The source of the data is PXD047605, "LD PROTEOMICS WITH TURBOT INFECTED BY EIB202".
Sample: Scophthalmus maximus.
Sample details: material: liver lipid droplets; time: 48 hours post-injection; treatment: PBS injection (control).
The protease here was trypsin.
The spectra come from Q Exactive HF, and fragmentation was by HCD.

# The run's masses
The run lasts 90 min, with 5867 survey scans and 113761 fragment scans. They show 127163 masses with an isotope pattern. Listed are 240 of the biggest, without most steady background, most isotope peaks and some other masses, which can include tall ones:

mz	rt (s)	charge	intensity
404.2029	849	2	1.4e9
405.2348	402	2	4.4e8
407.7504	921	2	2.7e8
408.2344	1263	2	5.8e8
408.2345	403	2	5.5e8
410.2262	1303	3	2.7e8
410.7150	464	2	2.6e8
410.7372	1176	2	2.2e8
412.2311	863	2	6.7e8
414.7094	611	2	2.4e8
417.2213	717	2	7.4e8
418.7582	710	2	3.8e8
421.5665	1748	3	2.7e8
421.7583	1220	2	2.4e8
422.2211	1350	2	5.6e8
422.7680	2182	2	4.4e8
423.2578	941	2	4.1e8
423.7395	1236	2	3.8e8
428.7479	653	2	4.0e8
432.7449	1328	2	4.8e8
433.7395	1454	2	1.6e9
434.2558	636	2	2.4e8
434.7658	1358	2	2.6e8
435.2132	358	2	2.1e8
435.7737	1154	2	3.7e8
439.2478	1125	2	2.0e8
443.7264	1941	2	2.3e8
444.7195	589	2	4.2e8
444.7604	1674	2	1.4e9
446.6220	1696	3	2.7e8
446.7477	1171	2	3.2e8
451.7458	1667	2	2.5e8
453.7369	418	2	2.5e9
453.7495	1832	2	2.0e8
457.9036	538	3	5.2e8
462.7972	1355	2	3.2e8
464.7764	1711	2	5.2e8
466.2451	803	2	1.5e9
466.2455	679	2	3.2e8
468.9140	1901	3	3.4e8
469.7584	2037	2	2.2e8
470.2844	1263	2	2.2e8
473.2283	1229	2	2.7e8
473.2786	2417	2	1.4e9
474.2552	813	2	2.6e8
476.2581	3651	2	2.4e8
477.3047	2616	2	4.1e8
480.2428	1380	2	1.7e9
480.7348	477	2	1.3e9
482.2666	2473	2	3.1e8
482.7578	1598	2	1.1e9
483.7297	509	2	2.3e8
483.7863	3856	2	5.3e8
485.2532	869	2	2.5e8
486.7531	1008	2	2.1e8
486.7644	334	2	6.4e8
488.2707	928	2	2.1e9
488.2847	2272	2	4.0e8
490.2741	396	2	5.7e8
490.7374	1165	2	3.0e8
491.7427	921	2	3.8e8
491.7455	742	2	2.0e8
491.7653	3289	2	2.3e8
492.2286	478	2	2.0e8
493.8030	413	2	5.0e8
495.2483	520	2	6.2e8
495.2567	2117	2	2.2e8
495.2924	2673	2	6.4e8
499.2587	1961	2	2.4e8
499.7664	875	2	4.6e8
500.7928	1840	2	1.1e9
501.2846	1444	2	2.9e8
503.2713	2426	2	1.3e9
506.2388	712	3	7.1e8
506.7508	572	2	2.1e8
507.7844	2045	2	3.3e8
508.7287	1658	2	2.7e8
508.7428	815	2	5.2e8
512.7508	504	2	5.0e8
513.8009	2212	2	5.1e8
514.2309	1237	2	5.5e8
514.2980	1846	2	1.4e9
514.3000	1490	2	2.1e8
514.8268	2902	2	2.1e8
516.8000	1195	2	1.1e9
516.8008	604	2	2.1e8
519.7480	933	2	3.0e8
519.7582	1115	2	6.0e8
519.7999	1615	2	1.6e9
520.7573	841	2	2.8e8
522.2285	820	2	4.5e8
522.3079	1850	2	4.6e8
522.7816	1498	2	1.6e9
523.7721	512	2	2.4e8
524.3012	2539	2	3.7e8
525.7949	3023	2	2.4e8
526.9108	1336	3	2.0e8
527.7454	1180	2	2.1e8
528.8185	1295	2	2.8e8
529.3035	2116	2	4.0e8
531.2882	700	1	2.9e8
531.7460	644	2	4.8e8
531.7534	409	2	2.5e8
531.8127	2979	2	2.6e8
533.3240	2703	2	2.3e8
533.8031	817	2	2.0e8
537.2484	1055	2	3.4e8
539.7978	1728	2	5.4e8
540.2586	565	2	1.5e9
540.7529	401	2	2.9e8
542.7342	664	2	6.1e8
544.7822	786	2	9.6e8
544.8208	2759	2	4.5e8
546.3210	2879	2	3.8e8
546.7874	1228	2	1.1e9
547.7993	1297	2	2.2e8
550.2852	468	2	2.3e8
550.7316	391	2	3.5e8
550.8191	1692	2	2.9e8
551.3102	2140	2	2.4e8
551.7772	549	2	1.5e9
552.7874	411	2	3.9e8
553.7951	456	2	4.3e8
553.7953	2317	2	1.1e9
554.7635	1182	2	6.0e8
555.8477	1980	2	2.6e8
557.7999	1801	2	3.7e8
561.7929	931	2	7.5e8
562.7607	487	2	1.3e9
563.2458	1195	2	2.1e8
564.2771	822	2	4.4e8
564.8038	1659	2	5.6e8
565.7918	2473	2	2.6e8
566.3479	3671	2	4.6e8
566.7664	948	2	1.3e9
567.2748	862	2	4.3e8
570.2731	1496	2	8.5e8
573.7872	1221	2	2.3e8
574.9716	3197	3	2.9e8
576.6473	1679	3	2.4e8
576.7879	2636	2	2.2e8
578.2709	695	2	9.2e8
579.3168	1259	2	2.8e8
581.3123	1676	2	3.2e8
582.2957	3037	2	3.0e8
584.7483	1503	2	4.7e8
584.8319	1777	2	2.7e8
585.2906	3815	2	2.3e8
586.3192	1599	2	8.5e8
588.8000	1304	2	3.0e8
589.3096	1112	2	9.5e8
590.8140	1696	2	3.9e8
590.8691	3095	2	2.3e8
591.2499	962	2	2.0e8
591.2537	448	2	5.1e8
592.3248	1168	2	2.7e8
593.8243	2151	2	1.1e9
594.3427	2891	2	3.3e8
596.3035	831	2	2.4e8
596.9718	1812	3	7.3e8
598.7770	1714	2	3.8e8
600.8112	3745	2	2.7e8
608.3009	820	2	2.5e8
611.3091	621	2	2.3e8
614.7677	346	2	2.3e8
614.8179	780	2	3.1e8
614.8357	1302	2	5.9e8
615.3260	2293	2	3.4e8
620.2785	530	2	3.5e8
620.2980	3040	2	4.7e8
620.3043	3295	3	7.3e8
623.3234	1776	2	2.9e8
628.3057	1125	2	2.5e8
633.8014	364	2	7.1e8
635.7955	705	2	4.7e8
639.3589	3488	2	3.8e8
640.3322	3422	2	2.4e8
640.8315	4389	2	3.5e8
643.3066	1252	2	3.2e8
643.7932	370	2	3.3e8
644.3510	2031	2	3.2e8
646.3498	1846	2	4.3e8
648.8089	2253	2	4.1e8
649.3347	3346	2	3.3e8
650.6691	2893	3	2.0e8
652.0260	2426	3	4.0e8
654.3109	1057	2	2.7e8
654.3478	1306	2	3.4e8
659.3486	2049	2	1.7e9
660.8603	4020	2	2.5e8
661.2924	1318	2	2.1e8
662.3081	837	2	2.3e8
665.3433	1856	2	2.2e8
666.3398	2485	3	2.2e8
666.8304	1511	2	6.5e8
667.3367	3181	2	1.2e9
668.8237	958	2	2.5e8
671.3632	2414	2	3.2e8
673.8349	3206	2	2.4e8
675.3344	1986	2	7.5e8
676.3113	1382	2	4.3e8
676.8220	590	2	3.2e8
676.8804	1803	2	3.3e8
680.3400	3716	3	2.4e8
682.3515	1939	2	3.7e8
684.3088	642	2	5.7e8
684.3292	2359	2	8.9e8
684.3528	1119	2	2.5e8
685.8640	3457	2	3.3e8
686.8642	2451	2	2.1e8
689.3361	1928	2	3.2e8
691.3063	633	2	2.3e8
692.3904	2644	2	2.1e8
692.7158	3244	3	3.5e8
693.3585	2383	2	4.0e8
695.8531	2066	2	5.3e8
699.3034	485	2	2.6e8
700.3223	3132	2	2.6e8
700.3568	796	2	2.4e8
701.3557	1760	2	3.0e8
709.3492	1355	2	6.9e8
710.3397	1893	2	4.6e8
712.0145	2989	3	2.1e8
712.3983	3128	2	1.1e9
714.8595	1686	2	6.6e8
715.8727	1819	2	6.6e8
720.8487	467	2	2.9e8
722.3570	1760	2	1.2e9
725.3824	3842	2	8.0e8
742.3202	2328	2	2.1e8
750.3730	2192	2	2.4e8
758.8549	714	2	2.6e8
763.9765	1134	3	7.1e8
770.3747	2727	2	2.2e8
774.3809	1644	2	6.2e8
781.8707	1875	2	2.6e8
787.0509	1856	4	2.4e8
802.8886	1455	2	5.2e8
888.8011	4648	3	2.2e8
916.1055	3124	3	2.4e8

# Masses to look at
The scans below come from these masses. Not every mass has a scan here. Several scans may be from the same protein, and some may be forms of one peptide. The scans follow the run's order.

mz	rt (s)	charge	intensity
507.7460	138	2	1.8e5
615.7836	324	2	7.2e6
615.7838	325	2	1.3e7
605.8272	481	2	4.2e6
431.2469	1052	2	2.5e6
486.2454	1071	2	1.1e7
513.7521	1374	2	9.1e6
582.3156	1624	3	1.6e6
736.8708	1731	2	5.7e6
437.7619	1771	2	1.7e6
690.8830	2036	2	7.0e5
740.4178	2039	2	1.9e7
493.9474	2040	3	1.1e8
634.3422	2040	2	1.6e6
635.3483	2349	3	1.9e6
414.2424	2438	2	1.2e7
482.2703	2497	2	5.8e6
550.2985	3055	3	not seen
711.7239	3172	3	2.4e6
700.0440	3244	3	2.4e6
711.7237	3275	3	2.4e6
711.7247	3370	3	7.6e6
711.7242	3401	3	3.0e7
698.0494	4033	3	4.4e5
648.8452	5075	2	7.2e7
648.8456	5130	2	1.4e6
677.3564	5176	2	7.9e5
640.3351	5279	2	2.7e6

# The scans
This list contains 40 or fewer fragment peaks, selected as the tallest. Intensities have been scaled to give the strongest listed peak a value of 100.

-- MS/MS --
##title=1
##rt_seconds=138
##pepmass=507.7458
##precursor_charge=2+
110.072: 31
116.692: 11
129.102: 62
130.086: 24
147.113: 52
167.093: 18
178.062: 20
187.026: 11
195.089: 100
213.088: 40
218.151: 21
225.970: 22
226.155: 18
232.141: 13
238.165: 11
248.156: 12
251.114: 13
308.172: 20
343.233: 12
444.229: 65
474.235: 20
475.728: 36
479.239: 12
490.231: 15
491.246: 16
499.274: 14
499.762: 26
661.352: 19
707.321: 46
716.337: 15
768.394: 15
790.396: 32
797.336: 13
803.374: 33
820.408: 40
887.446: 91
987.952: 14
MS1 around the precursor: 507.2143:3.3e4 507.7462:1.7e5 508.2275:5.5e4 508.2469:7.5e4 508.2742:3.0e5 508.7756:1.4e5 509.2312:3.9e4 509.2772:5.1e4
Peak assignments:
  147.113 y1 +K
  218.151 y2 +A
  491.246 y5 +ASD
  707.321 y7 +SE
  820.408 y8 +I
  479.239 y9++ +H
  195.089 b2 +GH
  308.172 b3 +I
  797.336 b8
  129.102 y1-H2O
  130.086 y1-NH3
  803.374 y8-NH3
  167.093 a2
  110.072 imm. H
Matches:
* GHISEASDAK 99%
Source protein: ATP synthase subunit alpha (ATP5F1A, A0A2U9CG62)

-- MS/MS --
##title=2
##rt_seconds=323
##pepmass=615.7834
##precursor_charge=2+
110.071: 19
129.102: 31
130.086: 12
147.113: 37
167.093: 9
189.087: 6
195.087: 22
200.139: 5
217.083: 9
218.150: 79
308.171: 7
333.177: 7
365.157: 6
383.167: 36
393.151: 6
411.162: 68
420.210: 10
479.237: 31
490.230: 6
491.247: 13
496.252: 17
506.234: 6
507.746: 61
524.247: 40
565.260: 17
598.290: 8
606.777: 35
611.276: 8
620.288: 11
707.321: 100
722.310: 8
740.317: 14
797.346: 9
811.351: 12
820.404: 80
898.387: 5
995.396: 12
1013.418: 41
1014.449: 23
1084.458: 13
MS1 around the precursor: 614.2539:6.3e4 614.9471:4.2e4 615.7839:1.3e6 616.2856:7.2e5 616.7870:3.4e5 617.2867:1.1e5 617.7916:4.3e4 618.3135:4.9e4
Compared with scan 1, the neutral mass is about 216.08 Da heavier. Recurring here: scan 1's y1, y2, y5, y7, y8 and y9++. Moved by the same mass: scan 1's b2 to 411.162 (b4 here), b3 to 524.247 (b5 here), b8 to 1013.418 (b10 here).
Peak assignments:
  147.113 y1 +K
  218.150 y2 +A
  333.177 y3 +D
  420.210 y4 +S
  491.247 y5 +A
  620.288 y6 +E
  707.321 y7 +S
  820.404 y8 +I
  479.237 y9++ +H
  507.746 y10++ +G
  565.260 y11++ +D
  217.083 b2 +TD
  411.162 b4 +GH
  524.247 b5 +I
  611.276 b6 +S
  740.317 b7 +E
  811.351 b8 +A
  898.387 b9 +S
  1013.418 b10 +D
  1084.458 b11 +A
  129.102 y1-H2O
  130.086 y1-NH3
  200.139 y2-H2O
  393.151 b4-H2O
  506.234 b5-H2O
  722.310 b7-H2O
  189.087 a2
  383.167 a4
  496.252 a5
  606.777 prec-H2O++
  167.093 internal GH-CO
  195.087 internal GH
  308.171 internal GHI
  110.071 imm. H
Matches:
* TDGHISEASDAK 99%
Source protein: ATP synthase subunit alpha (ATP5F1A, A0A2U9CG62)

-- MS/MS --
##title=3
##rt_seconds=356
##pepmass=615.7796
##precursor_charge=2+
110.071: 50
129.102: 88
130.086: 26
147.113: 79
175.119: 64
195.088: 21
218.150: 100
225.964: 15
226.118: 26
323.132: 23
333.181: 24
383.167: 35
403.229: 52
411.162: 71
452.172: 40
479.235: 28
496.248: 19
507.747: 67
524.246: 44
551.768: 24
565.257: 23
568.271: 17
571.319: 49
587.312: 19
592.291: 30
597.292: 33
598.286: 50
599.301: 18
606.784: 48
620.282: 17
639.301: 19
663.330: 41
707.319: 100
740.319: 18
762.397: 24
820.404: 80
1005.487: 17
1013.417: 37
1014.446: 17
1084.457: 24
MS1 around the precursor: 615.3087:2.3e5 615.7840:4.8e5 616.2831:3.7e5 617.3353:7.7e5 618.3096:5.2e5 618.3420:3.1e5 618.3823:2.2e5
The same precursor as scan 2. Recurring here: that scan's y1, y2, y3, y7, y8, y9++, y10++ and y11++.
Peak assignments:
  147.113 y1 +K
  218.150 y2 +A
  333.181 y3 +D
  707.319 y7
  820.404 y8 +I
  479.235 y9++ +H
  507.747 y10++ +G
  565.257 y11++ +D
  411.162 b4
  524.246 b5 +I
  740.319 b7 +SE
  1013.417 b10 +ASD
  1084.457 b11 +A
  129.102 y1-H2O
  130.086 y1-NH3
  383.167 a4
  496.248 a5
  195.088 internal GH
  110.071 imm. H
Matches:
* TDGHISEASDAK 90%
Source protein: ATP synthase subunit alpha (ATP5F1A, A0A2U9CG62)

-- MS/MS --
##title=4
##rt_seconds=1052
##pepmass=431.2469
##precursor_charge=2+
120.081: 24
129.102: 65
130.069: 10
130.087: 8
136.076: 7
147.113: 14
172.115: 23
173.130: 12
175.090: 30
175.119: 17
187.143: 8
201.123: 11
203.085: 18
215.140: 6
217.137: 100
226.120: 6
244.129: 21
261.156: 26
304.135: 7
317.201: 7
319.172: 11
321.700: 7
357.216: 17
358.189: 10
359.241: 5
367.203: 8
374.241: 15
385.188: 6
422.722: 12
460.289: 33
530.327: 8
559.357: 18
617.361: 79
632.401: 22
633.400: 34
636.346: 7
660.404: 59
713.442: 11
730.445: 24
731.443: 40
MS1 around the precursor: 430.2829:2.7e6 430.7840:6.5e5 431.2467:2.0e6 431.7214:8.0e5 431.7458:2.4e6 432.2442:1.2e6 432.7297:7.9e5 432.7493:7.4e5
Peak assignments:
  147.113 y1 +K
  261.156 y2 +N
  374.241 y3 +I
  530.327 y5 +GV
  617.361 y6 +S
  730.445 y7 +L
  129.102 y1-H2O
  130.087 y1-NH3
  244.129 y2-NH3
  357.216 y3-NH3
  217.137 a2
Matches:
* MLSGVINK 98%
Source protein: Tetratricopeptide repeat protein 36 (SMAX5B_019965, A0A2U9B3X3)

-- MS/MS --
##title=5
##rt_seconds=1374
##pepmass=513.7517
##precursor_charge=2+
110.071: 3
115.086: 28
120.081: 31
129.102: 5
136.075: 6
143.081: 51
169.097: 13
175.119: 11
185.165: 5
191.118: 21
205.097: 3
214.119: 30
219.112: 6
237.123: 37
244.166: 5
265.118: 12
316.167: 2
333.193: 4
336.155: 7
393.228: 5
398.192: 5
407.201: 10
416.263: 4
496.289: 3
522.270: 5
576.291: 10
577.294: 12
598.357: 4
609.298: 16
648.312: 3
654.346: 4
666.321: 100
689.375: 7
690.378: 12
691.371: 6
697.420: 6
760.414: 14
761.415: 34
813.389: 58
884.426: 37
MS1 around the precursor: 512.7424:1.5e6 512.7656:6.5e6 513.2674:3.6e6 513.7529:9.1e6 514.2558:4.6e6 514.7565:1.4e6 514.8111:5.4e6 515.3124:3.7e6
Peak assignments:
  175.119 y1 +R
  393.228 y3 +FA
  522.270 y4 +E
  609.298 y5 +S
  666.321 y6 +G
  813.389 y7 +F
  407.201 y7++
  884.426 y8 +A
  143.081 b2 +AA
  214.119 b3 +A
  648.312 y6-H2O
  398.192 y7-H2O++
  115.086 a2
  191.118 internal AF-CO
  205.097 internal FG
  219.112 internal AF
  120.081 imm. F
Matches:
* AAAFGSEFAR 99%
Source protein: Tetratricopeptide repeat protein 36 (SMAX5B_019965, A0A2U9B3X3)

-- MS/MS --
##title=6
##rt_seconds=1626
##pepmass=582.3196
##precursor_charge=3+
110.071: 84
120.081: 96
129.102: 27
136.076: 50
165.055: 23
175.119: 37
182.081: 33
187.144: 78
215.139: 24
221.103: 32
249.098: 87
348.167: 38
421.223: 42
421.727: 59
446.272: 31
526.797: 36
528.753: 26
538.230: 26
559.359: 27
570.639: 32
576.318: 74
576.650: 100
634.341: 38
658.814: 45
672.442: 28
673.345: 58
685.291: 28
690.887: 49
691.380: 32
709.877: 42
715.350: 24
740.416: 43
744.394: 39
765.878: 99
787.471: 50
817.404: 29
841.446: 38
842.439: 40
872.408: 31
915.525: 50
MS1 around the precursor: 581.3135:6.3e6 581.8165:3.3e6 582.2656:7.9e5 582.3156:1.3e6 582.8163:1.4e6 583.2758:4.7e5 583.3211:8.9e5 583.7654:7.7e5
Peak assignments:
  175.119 y1 +R
  446.272 y4 +SAI
  559.359 y5 +L
  672.442 y6 +L
  787.471 y7 +D
  915.525 y8 +Q
  526.797 y9++ +H
  634.341 y11++ +SQ
  690.887 y12++ +L
  740.416 y13++ +V
  249.098 b2-NH3
  348.167 b3-NH3
  528.753 b9-NH3++
  576.318 prec-H2O+++
  576.650 prec-NH3+++
  110.071 imm. H
Matches:
* QHVLSQHQDLLSAIR 99%
Source protein: ATP synthase subunit alpha (ATP5F1A, A0A2U9CG62)

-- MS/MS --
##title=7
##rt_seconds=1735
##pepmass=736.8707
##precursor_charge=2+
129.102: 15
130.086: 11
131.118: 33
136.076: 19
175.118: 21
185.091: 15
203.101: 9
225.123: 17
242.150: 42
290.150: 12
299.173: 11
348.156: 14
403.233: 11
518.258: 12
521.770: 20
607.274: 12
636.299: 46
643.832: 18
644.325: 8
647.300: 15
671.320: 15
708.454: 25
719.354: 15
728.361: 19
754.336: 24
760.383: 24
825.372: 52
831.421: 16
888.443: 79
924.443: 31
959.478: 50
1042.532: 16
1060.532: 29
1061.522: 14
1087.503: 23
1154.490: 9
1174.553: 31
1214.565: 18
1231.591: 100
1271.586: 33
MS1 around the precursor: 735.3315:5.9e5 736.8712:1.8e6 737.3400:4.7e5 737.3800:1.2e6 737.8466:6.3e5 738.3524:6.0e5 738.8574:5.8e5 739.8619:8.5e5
Peak assignments:
  175.118 y1 +R
  290.150 y2 +D
  403.233 y3 +L
  518.258 y4 +D
  647.300 y5 +E
  760.383 y6 +L
  831.421 y7 +A
  888.443 y8 +G
  959.478 y9 +A
  1060.532 y10 +T
  1231.591 y12 +GN
  242.150 b2 +LQ
  299.173 b3 +G
  521.770 y10-H2O++
  1214.565 y12-NH3
  671.320 y13-H2O++
  225.123 b2-NH3
  728.361 prec-NH3++
Matches:
* LQGNTAGALEDLDR 99%
Source protein: Tetratricopeptide repeat protein 36 (SMAX5B_019965, A0A2U9B3X3)
Likely interfering peptide: TTPSYVAFTDSER, 2+, precursor 737.34. Ions: b2 203.101, y6 754.336, y7 825.372, y8 924.443, y9 1087.503, y11 1271.586

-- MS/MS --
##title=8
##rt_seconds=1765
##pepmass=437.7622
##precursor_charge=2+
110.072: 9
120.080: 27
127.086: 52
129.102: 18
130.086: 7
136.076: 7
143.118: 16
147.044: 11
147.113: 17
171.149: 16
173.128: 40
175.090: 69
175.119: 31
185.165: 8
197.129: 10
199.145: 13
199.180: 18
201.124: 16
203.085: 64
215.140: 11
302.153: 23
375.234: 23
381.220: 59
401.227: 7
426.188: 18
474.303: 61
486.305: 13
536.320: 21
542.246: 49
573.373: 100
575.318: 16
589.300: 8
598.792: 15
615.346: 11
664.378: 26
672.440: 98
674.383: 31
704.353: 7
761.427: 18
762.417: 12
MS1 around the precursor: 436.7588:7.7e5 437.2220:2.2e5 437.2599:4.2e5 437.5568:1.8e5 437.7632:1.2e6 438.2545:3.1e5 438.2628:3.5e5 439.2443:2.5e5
Peak assignments:
  175.119 y1 +R
  375.234 y3 +LS
  474.303 y4 +V
  573.373 y5 +V
  672.440 y6 +V
  203.085 b2 +MA
  302.153 b3 +V
  175.090 a2
  171.149 internal VV-CO
  173.128 internal LS-CO
  199.145 internal VV
  201.124 internal LS
Matches:
* MAVVVLSR 99%
Source protein: PDZ domain-containing protein (F2P81_022607, A0A6A4RSS7)

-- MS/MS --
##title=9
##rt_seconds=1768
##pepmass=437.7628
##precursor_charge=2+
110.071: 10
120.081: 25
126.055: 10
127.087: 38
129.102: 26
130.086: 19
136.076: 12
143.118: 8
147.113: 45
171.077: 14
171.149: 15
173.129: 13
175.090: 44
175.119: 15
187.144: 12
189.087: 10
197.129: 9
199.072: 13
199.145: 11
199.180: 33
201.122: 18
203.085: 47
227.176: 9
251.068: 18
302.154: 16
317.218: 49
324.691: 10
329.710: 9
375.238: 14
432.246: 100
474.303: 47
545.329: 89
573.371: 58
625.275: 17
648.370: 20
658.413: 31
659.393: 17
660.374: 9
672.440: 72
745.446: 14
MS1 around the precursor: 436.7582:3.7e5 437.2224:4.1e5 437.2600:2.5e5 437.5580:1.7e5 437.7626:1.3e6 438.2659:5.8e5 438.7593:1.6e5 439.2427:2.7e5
Same precursor as scan 8 and at about the same time. Recurring here: scan 8's b2, b3, y1, y3, y4, y5 and y6.
Peak assignments:
  175.119 y1 +R
  375.238 y3 +LS
  474.303 y4 +V
  573.371 y5 +V
  672.440 y6 +V
  203.085 b2 +MA
  302.154 b3 +V
  175.090 a2
Matches:
* MAVVVLSR 99%
Source protein: PDZ domain-containing protein (F2P81_022607, A0A6A4RSS7)
Likely interfering peptide: ESILDGLK, 2+, precursor 437.75. Ions: y1 147.113, y3 317.218, y4 432.246, y5 545.329, y6 658.413, y7 745.446

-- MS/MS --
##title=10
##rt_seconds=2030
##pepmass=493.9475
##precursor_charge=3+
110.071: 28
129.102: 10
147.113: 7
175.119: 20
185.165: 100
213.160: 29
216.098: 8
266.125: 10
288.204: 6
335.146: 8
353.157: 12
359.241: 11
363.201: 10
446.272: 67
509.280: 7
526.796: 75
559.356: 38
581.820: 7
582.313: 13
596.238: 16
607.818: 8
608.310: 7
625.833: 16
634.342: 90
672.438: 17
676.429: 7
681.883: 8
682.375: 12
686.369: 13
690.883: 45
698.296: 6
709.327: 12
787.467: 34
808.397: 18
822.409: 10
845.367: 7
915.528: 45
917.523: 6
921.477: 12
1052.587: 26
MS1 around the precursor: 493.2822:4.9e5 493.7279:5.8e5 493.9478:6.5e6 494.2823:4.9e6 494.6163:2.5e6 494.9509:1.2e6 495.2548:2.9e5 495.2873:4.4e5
Compared with scan 6, this peptide measures about 265.12 Da lighter. The peaks in common include scan 6's y4, y5, y6, y7, y8, y9++, y11++ and y12++.
Peak assignments:
  175.119 y1 +R
  288.204 y2 +I
  359.241 y3 +A
  446.272 y4 +S
  559.356 y5 +L
  672.438 y6 +L
  787.467 y7 +D
  915.528 y8 +Q
  1052.587 y9 +H
  526.796 y9++
  634.342 y11++ +SQ
  690.883 y12++ +L
  213.160 b2 +VL
  808.397 b7
  921.477 b8 +L
  581.820 y10-H2O++
  582.313 y10-NH3++
  625.833 y11-NH3++
  681.883 y12-H2O++
  682.375 y12-NH3++
  185.165 a2
  216.098 internal SQ
  266.125 internal QH
  335.146 internal SQH-H2O
  353.157 internal SQH
  110.071 imm. H
Matches:
* VLSQHQDLLSAIR 99%
Source protein: ATP synthase subunit alpha (ATP5F1A, A0A2U9CG62)

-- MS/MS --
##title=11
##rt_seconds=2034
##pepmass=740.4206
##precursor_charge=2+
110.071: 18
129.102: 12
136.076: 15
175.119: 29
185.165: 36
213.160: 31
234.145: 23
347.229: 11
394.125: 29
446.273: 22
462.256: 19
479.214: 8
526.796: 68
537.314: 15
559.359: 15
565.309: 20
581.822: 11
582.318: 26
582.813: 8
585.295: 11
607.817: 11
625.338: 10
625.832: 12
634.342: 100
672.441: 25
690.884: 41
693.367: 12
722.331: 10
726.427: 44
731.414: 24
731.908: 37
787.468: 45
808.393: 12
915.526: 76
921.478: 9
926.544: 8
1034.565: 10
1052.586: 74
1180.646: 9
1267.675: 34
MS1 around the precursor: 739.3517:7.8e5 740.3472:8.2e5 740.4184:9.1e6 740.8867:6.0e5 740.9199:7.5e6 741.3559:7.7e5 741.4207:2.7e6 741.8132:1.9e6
Same neutral mass as scan 10, at another charge and at about the same time. Recurring here: scan 10's y5, y6, y7, y8, y9, y9++, y11++ and y12++.
Peak assignments:
  175.119 y1 +R
  446.273 y4 +SAI
  559.359 y5 +L
  672.441 y6 +L
  787.468 y7 +D
  915.526 y8 +Q
  1052.586 y9 +H
  526.796 y9++
  1180.646 y10 +Q
  1267.675 y11 +S
  634.342 y11++
  690.884 y12++ +L
  213.160 b2 +VL
  565.309 b5 +SQH
  693.367 b6 +Q
  808.393 b7 +D
  921.478 b8 +L
  1034.565 b9 +L
  581.822 y10-H2O++
  582.318 y10-NH3++
  625.338 y11-H2O++
  625.832 y11-NH3++
  185.165 a2
  537.314 a5
  731.414 prec-H2O++
  731.908 prec-NH3++
  110.071 imm. H
Matches:
* VLSQHQDLLSAIR 99%
Source protein: ATP synthase subunit alpha (ATP5F1A, A0A2U9CG62)

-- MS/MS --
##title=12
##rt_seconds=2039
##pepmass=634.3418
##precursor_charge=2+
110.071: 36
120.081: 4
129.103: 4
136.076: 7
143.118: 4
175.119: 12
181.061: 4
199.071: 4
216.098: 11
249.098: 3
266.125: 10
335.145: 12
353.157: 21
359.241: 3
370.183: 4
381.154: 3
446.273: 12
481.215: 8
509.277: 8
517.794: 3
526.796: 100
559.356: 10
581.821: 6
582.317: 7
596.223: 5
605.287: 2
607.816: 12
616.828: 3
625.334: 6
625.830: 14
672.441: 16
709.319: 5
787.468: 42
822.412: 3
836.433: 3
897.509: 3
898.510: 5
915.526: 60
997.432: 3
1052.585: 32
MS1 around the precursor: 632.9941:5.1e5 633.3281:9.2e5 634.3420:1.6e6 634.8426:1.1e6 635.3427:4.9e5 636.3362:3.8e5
Compared with scan 10, the neutral mass is about 212.15 Da lighter. The two peak together, so the shorter may have broken off the longer in the ion source. Recurring here: that scan's y3, y4, y5, y6, y7, y8, y9 and y9++.
Peak assignments:
  175.119 y1 +R
  359.241 y3 +AI
  446.273 y4 +S
  559.356 y5 +L
  672.441 y6 +L
  787.468 y7 +D
  915.526 y8 +Q
  1052.585 y9 +H
  526.796 y9++
  216.098 b2 +SQ
  353.157 b3 +H
  481.215 b4 +Q
  822.412 b7 +DLL
  897.509 y8-H2O
  517.794 y9-H2O++
  581.821 y10-H2O++
  582.317 y10-NH3++
  199.071 b2-NH3
  335.145 b3-H2O
  625.334 prec-H2O++
  625.830 prec-NH3++
  266.125 internal QH
  381.154 internal HQD
  110.071 imm. H
Matches:
* SQHQDLLSAIR 99%
Source protein: ATP synthase subunit alpha (ATP5F1A, A0A2U9CG62)

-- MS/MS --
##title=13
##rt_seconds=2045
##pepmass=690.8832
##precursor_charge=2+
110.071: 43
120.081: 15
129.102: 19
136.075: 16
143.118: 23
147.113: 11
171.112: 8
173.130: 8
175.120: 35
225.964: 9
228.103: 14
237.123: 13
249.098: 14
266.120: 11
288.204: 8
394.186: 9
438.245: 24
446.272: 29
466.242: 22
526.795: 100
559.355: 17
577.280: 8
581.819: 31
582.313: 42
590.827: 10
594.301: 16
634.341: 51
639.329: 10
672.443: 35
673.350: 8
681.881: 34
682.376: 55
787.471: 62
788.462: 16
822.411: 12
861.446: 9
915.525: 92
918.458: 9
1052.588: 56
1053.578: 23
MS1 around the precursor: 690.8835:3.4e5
Compared with scan 10, this peptide measures about 99.07 Da lighter. Shared peaks include scan 10's y4, y5, y6, y7, y8, y9, y9++ and y11++. Moved by the same mass: scan 10's b8 to 822.411 (b7 here).
Peak assignments:
  175.120 y1 +R
  288.204 y2 +I
  446.272 y4 +SA
  559.355 y5 +L
  672.443 y6 +L
  787.471 y7 +D
  915.525 y8 +Q
  1052.588 y9 +H
  526.795 y9++
  590.827 y10++ +Q
  634.341 y11++ +S
  466.242 b4
  594.301 b5 +Q
  822.411 b7 +DL
  581.819 y10-H2O++
  582.313 y10-NH3++
  577.280 b5-NH3
  918.458 b8-NH3
  173.130 a2
  438.245 a4
  681.881 prec-H2O++
  682.376 prec-NH3++
  394.186 internal QHQ
  110.071 imm. H
Matches:
* LSQHQDLLSAIR 99%
Source protein: ATP synthase subunit alpha (ATP5F1A, A0A2U9CG62)

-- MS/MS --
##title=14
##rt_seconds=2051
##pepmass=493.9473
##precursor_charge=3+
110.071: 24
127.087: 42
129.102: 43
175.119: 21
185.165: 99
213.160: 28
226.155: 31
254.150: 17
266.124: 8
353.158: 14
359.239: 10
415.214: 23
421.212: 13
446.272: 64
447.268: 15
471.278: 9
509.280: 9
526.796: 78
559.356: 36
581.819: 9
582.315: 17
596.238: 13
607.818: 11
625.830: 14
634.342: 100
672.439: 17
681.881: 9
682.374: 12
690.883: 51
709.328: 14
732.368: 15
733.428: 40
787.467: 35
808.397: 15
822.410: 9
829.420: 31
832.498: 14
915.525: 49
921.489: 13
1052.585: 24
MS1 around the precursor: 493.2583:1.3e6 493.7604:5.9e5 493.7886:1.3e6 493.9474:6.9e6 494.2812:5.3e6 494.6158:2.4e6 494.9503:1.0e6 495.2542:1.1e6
The same precursor as scan 10 and at about the same time. Recurring here: that scan's y5, y6, y7, y8, y9, y9++, y11++ and y12++.
Peak assignments:
  175.119 y1 +R
  359.239 y3 +AI
  446.272 y4 +S
  559.356 y5 +L
  672.439 y6 +L
  787.467 y7 +D
  915.525 y8 +Q
  1052.585 y9 +H
  526.796 y9++
  634.342 y11++ +SQ
  690.883 y12++ +L
  213.160 b2 +VL
  808.397 b7
  581.819 y10-H2O++
  582.315 y10-NH3++
  625.830 y11-NH3++
  681.881 y12-H2O++
  682.374 y12-NH3++
  185.165 a2
  266.124 internal QH
  353.158 internal SQH
  110.071 imm. H
Matches:
* VLSQHQDLLSAIR 99%
Source protein: ATP synthase subunit alpha (ATP5F1A, A0A2U9CG62)

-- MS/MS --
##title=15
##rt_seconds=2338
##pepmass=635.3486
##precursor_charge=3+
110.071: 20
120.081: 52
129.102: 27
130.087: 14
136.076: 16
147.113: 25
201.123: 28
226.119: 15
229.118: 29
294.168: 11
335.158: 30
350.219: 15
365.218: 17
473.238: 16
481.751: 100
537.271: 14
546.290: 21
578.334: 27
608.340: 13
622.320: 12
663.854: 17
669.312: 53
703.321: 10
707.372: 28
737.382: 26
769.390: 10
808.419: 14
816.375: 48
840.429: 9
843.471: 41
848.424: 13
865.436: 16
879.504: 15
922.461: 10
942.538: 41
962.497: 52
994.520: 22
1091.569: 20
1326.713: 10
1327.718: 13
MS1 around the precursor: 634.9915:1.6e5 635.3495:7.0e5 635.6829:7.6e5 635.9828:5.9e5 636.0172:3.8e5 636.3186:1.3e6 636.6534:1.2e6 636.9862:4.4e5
Peak assignments:
  147.113 y1 +K
  608.340 y5
  737.382 y6 +E
  865.436 y7 +Q
  962.497 y8 +P
  481.751 y8++
  1326.713 y12
  663.854 y12++
  229.118 b2 +VE
  578.334 b5 +IVH
  843.471 b8 +PPA
  942.538 b9 +V
  129.102 y1-H2O
  130.087 y1-NH3
  848.424 y7-NH3
  473.238 y8-NH3++
  201.123 a2
  226.119 internal PQ
  350.219 internal IVH
  365.218 internal PPAV
  110.071 imm. H
  136.076 imm. Y
  1327.718 y12 M+1
Matches:
* VEIVHPPAVPQEGQYLK 99%
Source protein: Ig-like domain-containing protein (F2P81_008868, A0A6A4T5C2)
Likely interfering peptide: LEHELFAGSNTGINFEK, 3+, precursor 635.98. Ions: y4 537.271, b5 622.320, y6 707.372, b6 769.390, y7 808.419, b7 840.429, y8 922.461

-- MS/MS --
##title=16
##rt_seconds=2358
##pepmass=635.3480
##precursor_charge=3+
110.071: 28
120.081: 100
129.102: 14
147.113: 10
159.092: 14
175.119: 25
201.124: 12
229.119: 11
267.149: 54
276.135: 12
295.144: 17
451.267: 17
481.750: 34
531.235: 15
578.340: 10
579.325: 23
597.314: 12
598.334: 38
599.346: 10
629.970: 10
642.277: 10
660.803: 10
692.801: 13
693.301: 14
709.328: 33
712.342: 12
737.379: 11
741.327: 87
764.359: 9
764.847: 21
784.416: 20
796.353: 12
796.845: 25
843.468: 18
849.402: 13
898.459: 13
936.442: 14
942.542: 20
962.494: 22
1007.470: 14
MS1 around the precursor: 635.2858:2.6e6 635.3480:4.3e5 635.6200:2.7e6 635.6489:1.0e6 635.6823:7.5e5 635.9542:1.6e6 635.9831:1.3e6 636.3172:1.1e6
Same precursor as scan 15 and at about the same time. Shared peaks include scan 15's b2, b5, b8, b9, y1, y6, y8 and y8++.
Peak assignments:
  147.113 y1 +K
  737.379 y6
  962.494 y8 +PQ
  481.750 y8++
  229.119 b2 +VE
  578.340 b5 +IVH
  843.468 b8 +PPA
  942.542 b9 +V
  129.102 y1-H2O
  201.124 a2
  110.071 imm. H
Matches:
* VEIVHPPAVPQEGQYLK 90%
Source protein: Ig-like domain-containing protein (F2P81_008868, A0A6A4T5C2)
Likely interfering peptide: FFQPTEM[Oxidation]ASHDFFQR, 3+, precursor 635.29. Ions: y1 175.119, b2 295.144, y4 597.314, y5 712.342, y6 849.402, y8 1007.470

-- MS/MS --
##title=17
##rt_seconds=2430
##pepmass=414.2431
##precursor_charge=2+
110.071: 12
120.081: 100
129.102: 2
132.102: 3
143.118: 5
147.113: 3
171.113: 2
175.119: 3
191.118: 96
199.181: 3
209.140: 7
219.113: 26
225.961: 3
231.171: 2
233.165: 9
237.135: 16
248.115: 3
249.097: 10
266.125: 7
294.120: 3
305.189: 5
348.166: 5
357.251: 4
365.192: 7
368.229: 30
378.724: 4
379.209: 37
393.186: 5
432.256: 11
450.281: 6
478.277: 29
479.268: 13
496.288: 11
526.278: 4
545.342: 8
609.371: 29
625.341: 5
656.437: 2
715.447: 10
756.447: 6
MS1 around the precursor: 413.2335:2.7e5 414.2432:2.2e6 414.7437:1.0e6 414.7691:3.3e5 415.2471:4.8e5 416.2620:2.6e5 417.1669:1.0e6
Peak assignments:
  132.102 y1 +L
  231.171 y2 +V
  368.229 y3 +H
  496.288 y4 +Q
  609.371 y5 +L
  305.189 y5++
  756.447 y6 +F
  378.724 y6++
  219.113 b2 +AF
  478.277 y4-H2O
  191.118 a2
  209.140 internal HV-CO
  237.135 internal HV
  266.125 internal QH
  365.192 internal QHV
  379.209 internal LQH
  526.278 internal FLQH
  110.071 imm. H
  120.081 imm. F
Matches:
* AFLQHVL 99%
Source protein: ATP synthase subunit alpha (ATP5F1A, A0A2U9CG62)

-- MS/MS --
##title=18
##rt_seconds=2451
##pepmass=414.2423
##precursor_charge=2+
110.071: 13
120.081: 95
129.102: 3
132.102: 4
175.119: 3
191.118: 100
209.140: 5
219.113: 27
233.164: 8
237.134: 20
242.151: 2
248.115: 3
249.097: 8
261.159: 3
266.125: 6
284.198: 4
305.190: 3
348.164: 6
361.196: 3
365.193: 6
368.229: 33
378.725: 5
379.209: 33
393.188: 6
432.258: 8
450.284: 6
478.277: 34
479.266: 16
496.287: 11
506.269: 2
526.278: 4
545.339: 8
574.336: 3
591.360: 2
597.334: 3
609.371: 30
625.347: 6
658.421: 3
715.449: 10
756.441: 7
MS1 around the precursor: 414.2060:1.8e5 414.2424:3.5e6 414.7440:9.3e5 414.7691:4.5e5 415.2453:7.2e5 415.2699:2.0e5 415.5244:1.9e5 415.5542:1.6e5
The same precursor as scan 17 and at about the same time. Shared peaks include that scan's b2, y1, y3, y4, y5, y5++, y6 and y6++.
Peak assignments:
  132.102 y1 +L
  368.229 y3 +HV
  496.287 y4 +Q
  609.371 y5 +L
  305.190 y5++
  756.441 y6 +F
  378.725 y6++
  219.113 b2 +AF
  478.277 y4-H2O
  479.266 y4-NH3
  191.118 a2
  209.140 internal HV-CO
  233.164 internal FL-CO
  237.134 internal HV
  242.151 internal LQ
  261.159 internal FL
  266.125 internal QH
  365.193 internal QHV
  379.209 internal LQH
  526.278 internal FLQH
  110.071 imm. H
  120.081 imm. F
Matches:
* AFLQHVL 98%
Source protein: ATP synthase subunit alpha (ATP5F1A, A0A2U9CG62)

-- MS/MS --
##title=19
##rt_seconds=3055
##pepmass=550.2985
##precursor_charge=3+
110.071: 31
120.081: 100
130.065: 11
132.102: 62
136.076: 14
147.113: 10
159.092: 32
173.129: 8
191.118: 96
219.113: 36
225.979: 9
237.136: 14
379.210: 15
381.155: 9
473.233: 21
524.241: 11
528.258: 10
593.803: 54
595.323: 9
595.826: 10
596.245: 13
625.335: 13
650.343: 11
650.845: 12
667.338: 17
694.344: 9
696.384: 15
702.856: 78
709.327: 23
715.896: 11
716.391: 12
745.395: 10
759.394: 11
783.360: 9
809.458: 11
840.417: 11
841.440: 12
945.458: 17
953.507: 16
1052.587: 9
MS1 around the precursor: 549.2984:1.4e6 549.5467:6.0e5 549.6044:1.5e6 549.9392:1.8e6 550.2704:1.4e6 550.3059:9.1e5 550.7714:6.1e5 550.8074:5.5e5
Relative to scan 17, this peptide measures about 821.40 Da heavier. Shared peaks include scan 17's b2 and y1. Shifted by that mass, divided by the ion's charge: scan 17's y2 to 1052.587 (y9 here), y5++ to 715.896 (y12++ here).
Peak assignments:
  132.102 y1 +L
  625.335 y5
  840.417 y7 +SQ
  953.507 y8 +L
  1052.587 y9 +V
  595.323 y10++ +H
  715.896 y12++ +LQ
  219.113 b2 +AF
  696.384 b6
  809.458 b7 +L
  702.856 b12++
  759.394 b13++ +L
  650.343 y11-H2O++
  650.845 y11-NH3++
  694.344 b12-NH3++
  191.118 a2
  237.136 internal HV
  379.210 internal LQH
  381.155 internal HQD
  110.071 imm. H
  120.081 imm. F
  595.826 y10++ M+1
  716.391 y12++ M+1
Matches:
* AFLQHVLSQHQDLL 99%
Source protein: ATP synthase subunit alpha (ATP5F1A, A0A2U9CG62)

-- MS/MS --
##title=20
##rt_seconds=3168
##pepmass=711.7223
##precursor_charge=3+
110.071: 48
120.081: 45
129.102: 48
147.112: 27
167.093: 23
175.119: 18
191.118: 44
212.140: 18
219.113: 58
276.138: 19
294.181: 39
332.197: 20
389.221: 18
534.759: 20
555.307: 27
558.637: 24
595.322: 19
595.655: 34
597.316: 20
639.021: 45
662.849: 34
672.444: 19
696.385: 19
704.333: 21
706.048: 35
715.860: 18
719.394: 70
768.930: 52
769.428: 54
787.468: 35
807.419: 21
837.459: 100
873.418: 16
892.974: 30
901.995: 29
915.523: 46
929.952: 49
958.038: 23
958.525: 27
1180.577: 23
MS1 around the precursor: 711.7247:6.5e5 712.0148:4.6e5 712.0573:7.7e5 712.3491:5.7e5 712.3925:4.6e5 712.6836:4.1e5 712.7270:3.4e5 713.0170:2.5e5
Compared with scan 6, the neutral mass is about 388.21 Da heavier. Shared peaks include that scan's y1, y6, y7 and y8.
Peak assignments:
  175.119 y1 +R
  672.444 y6
  787.468 y7 +D
  915.523 y8 +Q
  555.307 y9++ +H[Carbamidomethyl]
  662.849 y11++ +SQ
  719.394 y12++ +L
  768.930 y13++ +V
  837.459 y14++ +H
  958.038 y16++ +LQ
  639.021 y16+++
  219.113 b2 +AF
  332.197 b3 +L
  597.316 b5 +QH
  696.385 b6 +V
  892.974 y15-NH3++
  191.118 a2
  706.048 prec-NH3+++
  389.221 internal FLQ
  110.071 imm. H
  120.081 imm. F
  769.428 y13++ M+1
Matches:
* AFLQHVLSQH[Carbamidomethyl]QDLLSAIR 90%
Source protein: ATP synthase subunit alpha (ATP5F1A, A0A2U9CG62)

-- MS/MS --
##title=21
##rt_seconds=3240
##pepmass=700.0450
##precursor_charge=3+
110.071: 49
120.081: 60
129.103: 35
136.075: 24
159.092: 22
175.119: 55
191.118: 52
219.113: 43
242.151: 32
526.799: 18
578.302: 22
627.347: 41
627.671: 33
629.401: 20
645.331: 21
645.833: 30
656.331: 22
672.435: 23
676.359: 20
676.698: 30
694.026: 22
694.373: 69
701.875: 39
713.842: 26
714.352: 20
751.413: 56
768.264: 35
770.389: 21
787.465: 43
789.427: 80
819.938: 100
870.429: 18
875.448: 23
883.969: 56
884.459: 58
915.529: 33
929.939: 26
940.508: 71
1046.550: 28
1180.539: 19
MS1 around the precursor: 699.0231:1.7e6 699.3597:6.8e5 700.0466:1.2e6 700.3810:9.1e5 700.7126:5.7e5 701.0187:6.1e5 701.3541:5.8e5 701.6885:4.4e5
Peak assignments: none
Matches: unknown

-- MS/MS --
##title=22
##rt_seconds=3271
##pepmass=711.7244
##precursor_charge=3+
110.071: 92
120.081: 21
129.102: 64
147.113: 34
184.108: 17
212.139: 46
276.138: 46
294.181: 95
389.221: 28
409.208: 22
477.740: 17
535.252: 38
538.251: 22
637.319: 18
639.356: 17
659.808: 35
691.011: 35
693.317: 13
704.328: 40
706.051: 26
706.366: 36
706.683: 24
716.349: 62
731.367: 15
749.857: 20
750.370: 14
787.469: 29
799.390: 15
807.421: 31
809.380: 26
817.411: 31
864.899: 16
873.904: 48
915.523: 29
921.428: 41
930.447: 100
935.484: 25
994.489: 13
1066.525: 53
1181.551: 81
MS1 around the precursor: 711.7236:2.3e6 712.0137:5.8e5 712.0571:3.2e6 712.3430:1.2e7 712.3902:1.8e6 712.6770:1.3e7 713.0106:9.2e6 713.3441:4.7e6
Peak assignments: none
Matches: unknown

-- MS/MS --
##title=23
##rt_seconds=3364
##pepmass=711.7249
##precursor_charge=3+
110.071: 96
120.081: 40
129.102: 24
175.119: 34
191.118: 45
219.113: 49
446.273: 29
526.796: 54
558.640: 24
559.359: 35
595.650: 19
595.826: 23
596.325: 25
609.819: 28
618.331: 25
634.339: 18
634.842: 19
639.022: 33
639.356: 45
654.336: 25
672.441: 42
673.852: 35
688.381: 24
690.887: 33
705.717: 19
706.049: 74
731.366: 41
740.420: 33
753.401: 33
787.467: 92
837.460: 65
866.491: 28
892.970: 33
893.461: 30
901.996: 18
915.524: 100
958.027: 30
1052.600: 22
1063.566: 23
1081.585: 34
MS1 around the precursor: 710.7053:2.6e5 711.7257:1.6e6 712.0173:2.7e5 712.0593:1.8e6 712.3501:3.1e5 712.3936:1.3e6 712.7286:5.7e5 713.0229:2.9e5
Same precursor as scan 20, but 3 min later. A modification may sit on another residue here, which would move the fragments between the two sites. The peaks in common include scan 20's b2, y1, y6, y7, y8, y14++, y16++ and y16+++.
Peak assignments:
  175.119 y1 +R
  446.273 y4 +SAI
  559.359 y5 +L
  672.441 y6 +L
  787.467 y7 +D
  915.524 y8 +Q
  1052.600 y9 +H
  526.796 y9++
  634.339 y11++ +SQ
  690.887 y12++ +L
  740.420 y13++ +V
  837.460 y14++ +H[Carbamidomethyl]
  958.027 y16++ +LQ
  639.022 y16+++
  219.113 b2 +AF
  654.336 b5 +LQH[Carbamidomethyl]
  753.401 b6 +V
  866.491 b7 +L
  1081.585 b9 +SQ
  609.819 b10++ +H
  673.852 b11++ +Q
  731.366 b12++ +D
  892.970 y15-NH3++
  1063.566 b9-H2O
  191.118 a2
  705.717 prec-H2O+++
  706.049 prec-NH3+++
  110.071 imm. H
  120.081 imm. F
  634.842 y11++ M+1
  639.356 y16+++ M+1
Matches:
* AFLQH[Carbamidomethyl]VLSQHQDLLSAIR 90%
Source protein: ATP synthase subunit alpha (ATP5F1A, A0A2U9CG62)

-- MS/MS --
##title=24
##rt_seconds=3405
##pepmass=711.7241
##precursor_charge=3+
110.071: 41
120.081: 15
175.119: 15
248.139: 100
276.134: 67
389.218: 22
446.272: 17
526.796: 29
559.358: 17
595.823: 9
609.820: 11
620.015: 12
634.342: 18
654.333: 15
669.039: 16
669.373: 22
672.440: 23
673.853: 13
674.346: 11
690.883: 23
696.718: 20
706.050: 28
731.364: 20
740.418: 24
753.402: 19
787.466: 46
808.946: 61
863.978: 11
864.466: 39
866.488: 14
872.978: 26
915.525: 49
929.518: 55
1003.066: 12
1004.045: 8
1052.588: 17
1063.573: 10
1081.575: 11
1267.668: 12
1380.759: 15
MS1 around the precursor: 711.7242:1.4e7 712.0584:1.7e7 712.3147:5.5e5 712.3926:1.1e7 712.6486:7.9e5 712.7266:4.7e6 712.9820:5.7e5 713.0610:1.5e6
The same precursor as scan 23. A modification may sit on another residue here, which would move the fragments between the two sites. The peaks in common include scan 23's y6, y7, y8, y9, y9++, y11++, y12++ and y13++.
Peak assignments:
  175.119 y1 +R
  446.272 y4 +SAI
  559.358 y5 +L
  672.440 y6 +L
  787.466 y7 +D
  915.525 y8 +Q
  1052.588 y9 +H
  526.796 y9++
  1267.668 y11 +SQ
  634.342 y11++
  1380.759 y12 +L
  690.883 y12++
  740.418 y13++ +V
  808.946 y14++ +H
  872.978 y15++ +Q
  929.518 y16++ +L
  620.015 y16+++
  669.039 y17+++ +F
  276.134 b2 +[Carbamidomethyl]-AF
  389.218 b3 +L
  654.333 b5 +QH
  753.402 b6 +V
  866.488 b7 +L
  1081.575 b9 +SQ
  609.820 b10++ +H
  673.853 b11++ +Q
  731.364 b12++ +D
  863.978 y15-H2O++
  864.466 y15-NH3++
  1063.573 b9-H2O
  248.139 a2
  706.050 prec-NH3+++
  110.071 imm. H
  120.081 imm. F
  669.373 y17+++ M+1
Matches:
* [Carbamidomethyl]-AFLQHVLSQHQDLLSAIR 60%
Source protein: ATP synthase subunit alpha (ATP5F1A, A0A2U9CG62), if the peptide is right

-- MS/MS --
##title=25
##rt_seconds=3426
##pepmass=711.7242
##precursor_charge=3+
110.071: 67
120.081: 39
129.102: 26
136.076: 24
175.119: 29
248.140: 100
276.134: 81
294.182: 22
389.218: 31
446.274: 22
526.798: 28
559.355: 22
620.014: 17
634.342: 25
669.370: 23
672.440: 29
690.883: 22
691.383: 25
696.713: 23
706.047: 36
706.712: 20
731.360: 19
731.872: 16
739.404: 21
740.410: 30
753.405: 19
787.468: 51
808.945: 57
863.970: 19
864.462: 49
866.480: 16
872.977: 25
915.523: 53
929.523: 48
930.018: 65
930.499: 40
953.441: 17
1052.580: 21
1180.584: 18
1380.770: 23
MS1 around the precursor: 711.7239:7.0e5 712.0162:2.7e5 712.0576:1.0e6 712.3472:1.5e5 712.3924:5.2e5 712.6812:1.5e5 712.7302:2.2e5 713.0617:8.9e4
The same precursor as scan 23. A modification may sit on another residue here, which would move the fragments between the two sites. Recurring here: scan 23's y6, y7, y8, y9, y9++, y11++, y12++ and y13++.
Peak assignments:
  175.119 y1 +R
  446.274 y4 +SAI
  559.355 y5 +L
  672.440 y6 +L
  787.468 y7 +D
  915.523 y8 +Q
  1052.580 y9 +H
  526.798 y9++
  634.342 y11++ +SQ
  1380.770 y12 +L
  690.883 y12++
  740.410 y13++ +V
  808.945 y14++ +H
  872.977 y15++ +Q
  929.523 y16++ +L
  620.014 y16+++
  276.134 b2 +[Carbamidomethyl]-AF
  389.218 b3 +L
  753.405 b6 +QHV
  866.480 b7 +L
  731.360 b12++
  863.970 y15-H2O++
  864.462 y15-NH3++
  248.140 a2
  706.047 prec-NH3+++
  110.071 imm. H
  120.081 imm. F
  691.383 y12++ M+1
  930.018 y16++ M+1
Matches:
* [Carbamidomethyl]-AFLQHVLSQHQDLLSAIR 60%
Source protein: ATP synthase subunit alpha (ATP5F1A, A0A2U9CG62), if the peptide is right

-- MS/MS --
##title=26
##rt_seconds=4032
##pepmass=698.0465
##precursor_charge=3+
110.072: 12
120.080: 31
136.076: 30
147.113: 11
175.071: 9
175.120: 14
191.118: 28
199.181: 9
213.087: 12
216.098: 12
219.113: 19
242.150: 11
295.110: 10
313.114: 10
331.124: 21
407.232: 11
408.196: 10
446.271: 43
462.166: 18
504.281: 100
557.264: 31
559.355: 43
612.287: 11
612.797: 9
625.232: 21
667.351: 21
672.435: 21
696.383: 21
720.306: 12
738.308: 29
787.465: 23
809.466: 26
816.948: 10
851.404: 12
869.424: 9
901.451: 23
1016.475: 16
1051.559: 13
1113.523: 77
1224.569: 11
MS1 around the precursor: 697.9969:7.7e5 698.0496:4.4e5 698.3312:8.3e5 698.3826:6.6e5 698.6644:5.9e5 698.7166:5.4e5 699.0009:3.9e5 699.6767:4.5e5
Relative to scan 20, the neutral mass is about 41.03 Da lighter. Shared peaks include that scan's b2, b6, y1, y6 and y7. Moved by the same mass, divided by the ion's charge: scan 20's y14++ to 816.948.
Peak assignments:
  175.120 y1 +R
  446.271 y4 +SAI
  559.355 y5 +L
  672.435 y6 +L
  787.465 y7 +D
  816.948 y14++
  219.113 b2 +AF
  696.383 b6
  809.466 b7 +L
  1051.559 y9-NH3
  191.118 a2
  110.072 imm. H
  120.080 imm. F
Matches:
* AFLQHVLSQH[Oxidation]QDLLSAIR 70%
Source protein: ATP synthase subunit alpha (ATP5F1A, A0A2U9CG62), if the peptide is right

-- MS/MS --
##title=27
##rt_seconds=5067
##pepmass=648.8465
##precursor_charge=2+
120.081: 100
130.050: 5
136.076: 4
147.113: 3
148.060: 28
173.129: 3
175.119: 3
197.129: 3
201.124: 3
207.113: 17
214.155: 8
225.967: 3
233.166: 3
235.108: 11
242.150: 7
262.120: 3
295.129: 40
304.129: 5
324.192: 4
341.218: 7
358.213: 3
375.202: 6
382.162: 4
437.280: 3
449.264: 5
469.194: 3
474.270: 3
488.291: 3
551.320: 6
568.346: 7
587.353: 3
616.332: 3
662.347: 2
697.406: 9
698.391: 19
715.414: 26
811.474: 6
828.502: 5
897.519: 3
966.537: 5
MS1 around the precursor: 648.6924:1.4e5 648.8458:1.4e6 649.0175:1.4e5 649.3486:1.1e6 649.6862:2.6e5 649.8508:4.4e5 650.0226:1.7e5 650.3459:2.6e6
Peak assignments:
  148.060 y1 +E
  295.129 y2 +F
  382.162 y3 +S
  469.194 y4 +S
  242.150 b2 +QI
  341.218 b3 +V
  568.346 b5 +LN
  715.414 b6 +F
  828.502 b7 +L
  130.050 y1-H2O
  324.192 b3-NH3
  437.280 b4-NH3
  551.320 b5-NH3
  697.406 b6-H2O
  698.391 b6-NH3
  811.474 b7-NH3
  897.519 b8-H2O
  214.155 a2
  173.129 internal LS-CO
  201.124 internal LS
  207.113 internal SF-CO
  235.108 internal SF
  262.120 internal NF
  375.202 internal LNF
  474.270 internal VLNF
  488.291 internal LNFL
  120.081 imm. F
Matches:
* QIVLNFLSSFE 99%
Source protein: ATP synthase subunit alpha (ATP5F1A, A0A2U9CG62)

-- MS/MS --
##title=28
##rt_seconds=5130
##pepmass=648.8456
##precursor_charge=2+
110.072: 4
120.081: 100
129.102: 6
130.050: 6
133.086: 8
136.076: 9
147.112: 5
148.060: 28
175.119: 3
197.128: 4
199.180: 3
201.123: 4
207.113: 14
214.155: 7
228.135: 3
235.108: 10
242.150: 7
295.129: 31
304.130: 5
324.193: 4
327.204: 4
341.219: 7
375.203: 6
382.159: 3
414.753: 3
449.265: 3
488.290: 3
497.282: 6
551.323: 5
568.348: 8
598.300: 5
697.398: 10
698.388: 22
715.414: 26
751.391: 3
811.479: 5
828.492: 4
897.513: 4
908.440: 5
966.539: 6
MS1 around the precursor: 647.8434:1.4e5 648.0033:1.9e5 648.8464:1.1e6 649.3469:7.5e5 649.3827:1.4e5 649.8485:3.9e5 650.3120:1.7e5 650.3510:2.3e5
Same precursor as scan 27. Shared peaks include scan 27's b2, b3, b5, b6, b7, y1, y2 and y3.
Peak assignments:
  148.060 y1 +E
  295.129 y2 +F
  382.159 y3 +S
  242.150 b2 +QI
  341.219 b3 +V
  568.348 b5 +LN
  715.414 b6 +F
  828.492 b7 +L
  130.050 y1-H2O
  324.193 b3-NH3
  551.323 b5-NH3
  697.398 b6-H2O
  698.388 b6-NH3
  811.479 b7-NH3
  897.513 b8-H2O
  214.155 a2
  201.123 internal LS
  207.113 internal SF-CO
  228.135 internal LN
  235.108 internal SF
  327.204 internal VLN
  375.203 internal LNF
  488.290 internal LNFL
  120.081 imm. F
Matches:
* QIVLNFLSSFE 99%
Source protein: ATP synthase subunit alpha (ATP5F1A, A0A2U9CG62)

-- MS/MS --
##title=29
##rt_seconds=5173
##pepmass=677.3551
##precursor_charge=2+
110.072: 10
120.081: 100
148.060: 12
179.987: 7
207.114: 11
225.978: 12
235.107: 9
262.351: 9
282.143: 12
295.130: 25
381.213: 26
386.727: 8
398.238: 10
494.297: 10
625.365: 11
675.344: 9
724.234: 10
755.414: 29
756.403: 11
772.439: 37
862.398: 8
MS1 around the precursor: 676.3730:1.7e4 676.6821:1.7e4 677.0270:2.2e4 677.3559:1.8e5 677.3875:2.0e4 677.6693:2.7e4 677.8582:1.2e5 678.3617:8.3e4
Peak assignments:
  148.060 y1 +E
  295.130 y2 +F
  398.238 b3 +[Carbamidomethyl]-QIV
  625.365 b5 +LN
  772.439 b6 +F
  282.143 b2-NH3
  381.213 b3-NH3
  494.297 b4-NH3
  755.414 b6-NH3
  207.114 internal SF-CO
  235.107 internal SF
  120.081 imm. F
Matches:
* [Carbamidomethyl]-QIVLNFLSSFE 25%
Source protein: ATP synthase subunit alpha (ATP5F1A, A0A2U9CG62), if the peptide is right

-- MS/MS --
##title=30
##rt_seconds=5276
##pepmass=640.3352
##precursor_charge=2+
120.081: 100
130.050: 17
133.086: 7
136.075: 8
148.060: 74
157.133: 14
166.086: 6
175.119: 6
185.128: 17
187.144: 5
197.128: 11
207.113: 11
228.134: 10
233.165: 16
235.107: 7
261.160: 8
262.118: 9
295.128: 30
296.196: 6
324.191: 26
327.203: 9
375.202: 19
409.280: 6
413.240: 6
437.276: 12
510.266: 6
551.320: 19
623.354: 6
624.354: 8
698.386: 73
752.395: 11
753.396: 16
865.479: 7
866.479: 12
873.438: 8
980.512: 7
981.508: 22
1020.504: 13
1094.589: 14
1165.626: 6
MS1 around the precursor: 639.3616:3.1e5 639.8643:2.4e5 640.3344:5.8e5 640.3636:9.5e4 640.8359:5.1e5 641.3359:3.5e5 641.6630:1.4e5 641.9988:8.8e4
Relative to scan 28, the neutral mass is about 17.02 Da lighter. Shared peaks include that scan's y1 and y2. Shifted by that mass: that scan's b3 to 324.191, b5 to 551.320, b6 to 698.386.
Peak assignments:
  148.060 y1 +E
  295.128 y2 +F
  324.191 b3 +[Gln->pyro-Glu]-QIV
  437.276 b4 +L
  551.320 b5 +N
  698.386 b6 +F
  130.050 y1-H2O
  207.113 b2-H2O
  197.128 a2
  296.196 a3
  409.280 a4
  228.134 internal LN
  233.165 internal FL-CO
  235.107 internal SF
  261.160 internal FL
  262.118 internal NF
  327.203 internal VLN
  375.202 internal LNF
  120.081 imm. F
Matches:
* [Gln->pyro-Glu]-QIVLNFLSSFE 99%
Source protein: ATP synthase subunit alpha (ATP5F1A, A0A2U9CG62)
Likely interfering peptide: LALDLEIATYR, 2+, precursor 639.36. Ions: y1 175.119, b2 185.128, b4 413.240, y4 510.266, y5 623.354, y6 752.395, y7 865.479

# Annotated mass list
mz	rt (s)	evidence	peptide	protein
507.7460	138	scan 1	GHISEASDAK	ATP5F1A
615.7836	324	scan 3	TDGHISEASDAK	ATP5F1A
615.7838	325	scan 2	TDGHISEASDAK	ATP5F1A
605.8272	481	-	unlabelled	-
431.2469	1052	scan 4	MLSGVINK	Tetratricopeptide repeat protein 36 (A0A2U9B3X3)
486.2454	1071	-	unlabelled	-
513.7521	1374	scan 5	AAAFGSEFAR	Tetratricopeptide repeat protein 36 (A0A2U9B3X3)
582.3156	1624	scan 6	QHVLSQHQDLLSAIR	ATP5F1A
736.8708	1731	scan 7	LQGNTAGALEDLDR	Tetratricopeptide repeat protein 36 (A0A2U9B3X3)
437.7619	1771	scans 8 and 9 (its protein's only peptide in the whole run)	MAVVVLSR	PDZ domain-containing protein (A0A6A4RSS7) (rests on one peptide)
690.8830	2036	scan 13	LSQHQDLLSAIR	ATP5F1A
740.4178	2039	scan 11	VLSQHQDLLSAIR	ATP5F1A
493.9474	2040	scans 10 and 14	VLSQHQDLLSAIR	ATP5F1A
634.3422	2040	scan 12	SQHQDLLSAIR	ATP5F1A
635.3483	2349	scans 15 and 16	VEIVHPPAVPQEGQYLK	Ig-like domain-containing protein (A0A6A4T5C2)
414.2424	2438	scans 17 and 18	AFLQHVL	ATP5F1A
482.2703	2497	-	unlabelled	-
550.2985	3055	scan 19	AFLQHVLSQHQDLL	ATP5F1A
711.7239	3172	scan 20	AFLQHVLSQH[Carbamidomethyl]QDLLSAIR	ATP5F1A
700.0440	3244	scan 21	unlabelled	-
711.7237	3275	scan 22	unlabelled	-
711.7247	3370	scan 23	AFLQH[Carbamidomethyl]VLSQHQDLLSAIR	ATP5F1A
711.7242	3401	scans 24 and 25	[Carbamidomethyl]-AFLQHVLSQHQDLLSAIR (uncertain)	ATP5F1A, if the peptide is right
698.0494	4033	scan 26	AFLQHVLSQH[Oxidation]QDLLSAIR (uncertain)	ATP5F1A, if the peptide is right
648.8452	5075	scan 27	QIVLNFLSSFE	ATP5F1A
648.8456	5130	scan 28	QIVLNFLSSFE	ATP5F1A
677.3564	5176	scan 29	[Carbamidomethyl]-QIVLNFLSSFE (only a guess)	ATP5F1A, if the peptide is right
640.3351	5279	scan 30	[Gln->pyro-Glu]-QIVLNFLSSFE	ATP5F1A

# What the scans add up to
- Scans 1, 2, 3, 6, 10, 11, 12, 13, 14, 17, 18, 19, 20, 23, 27, 28 and 30: 10 peptides of ATP synthase subunit alpha (ATP5F1A, A0A2U9CG62). These scans cover residues 509-538 and 541-551 of its 551 residues. Scans 24, 25, 26 and 29 may belong here too.
- Scans 4, 5 and 7: 3 peptides of Tetratricopeptide repeat protein 36 (SMAX5B_019965, A0A2U9B3X3). These scans cover residues 201-214, 253-262 and 278-285 of its 295 residues.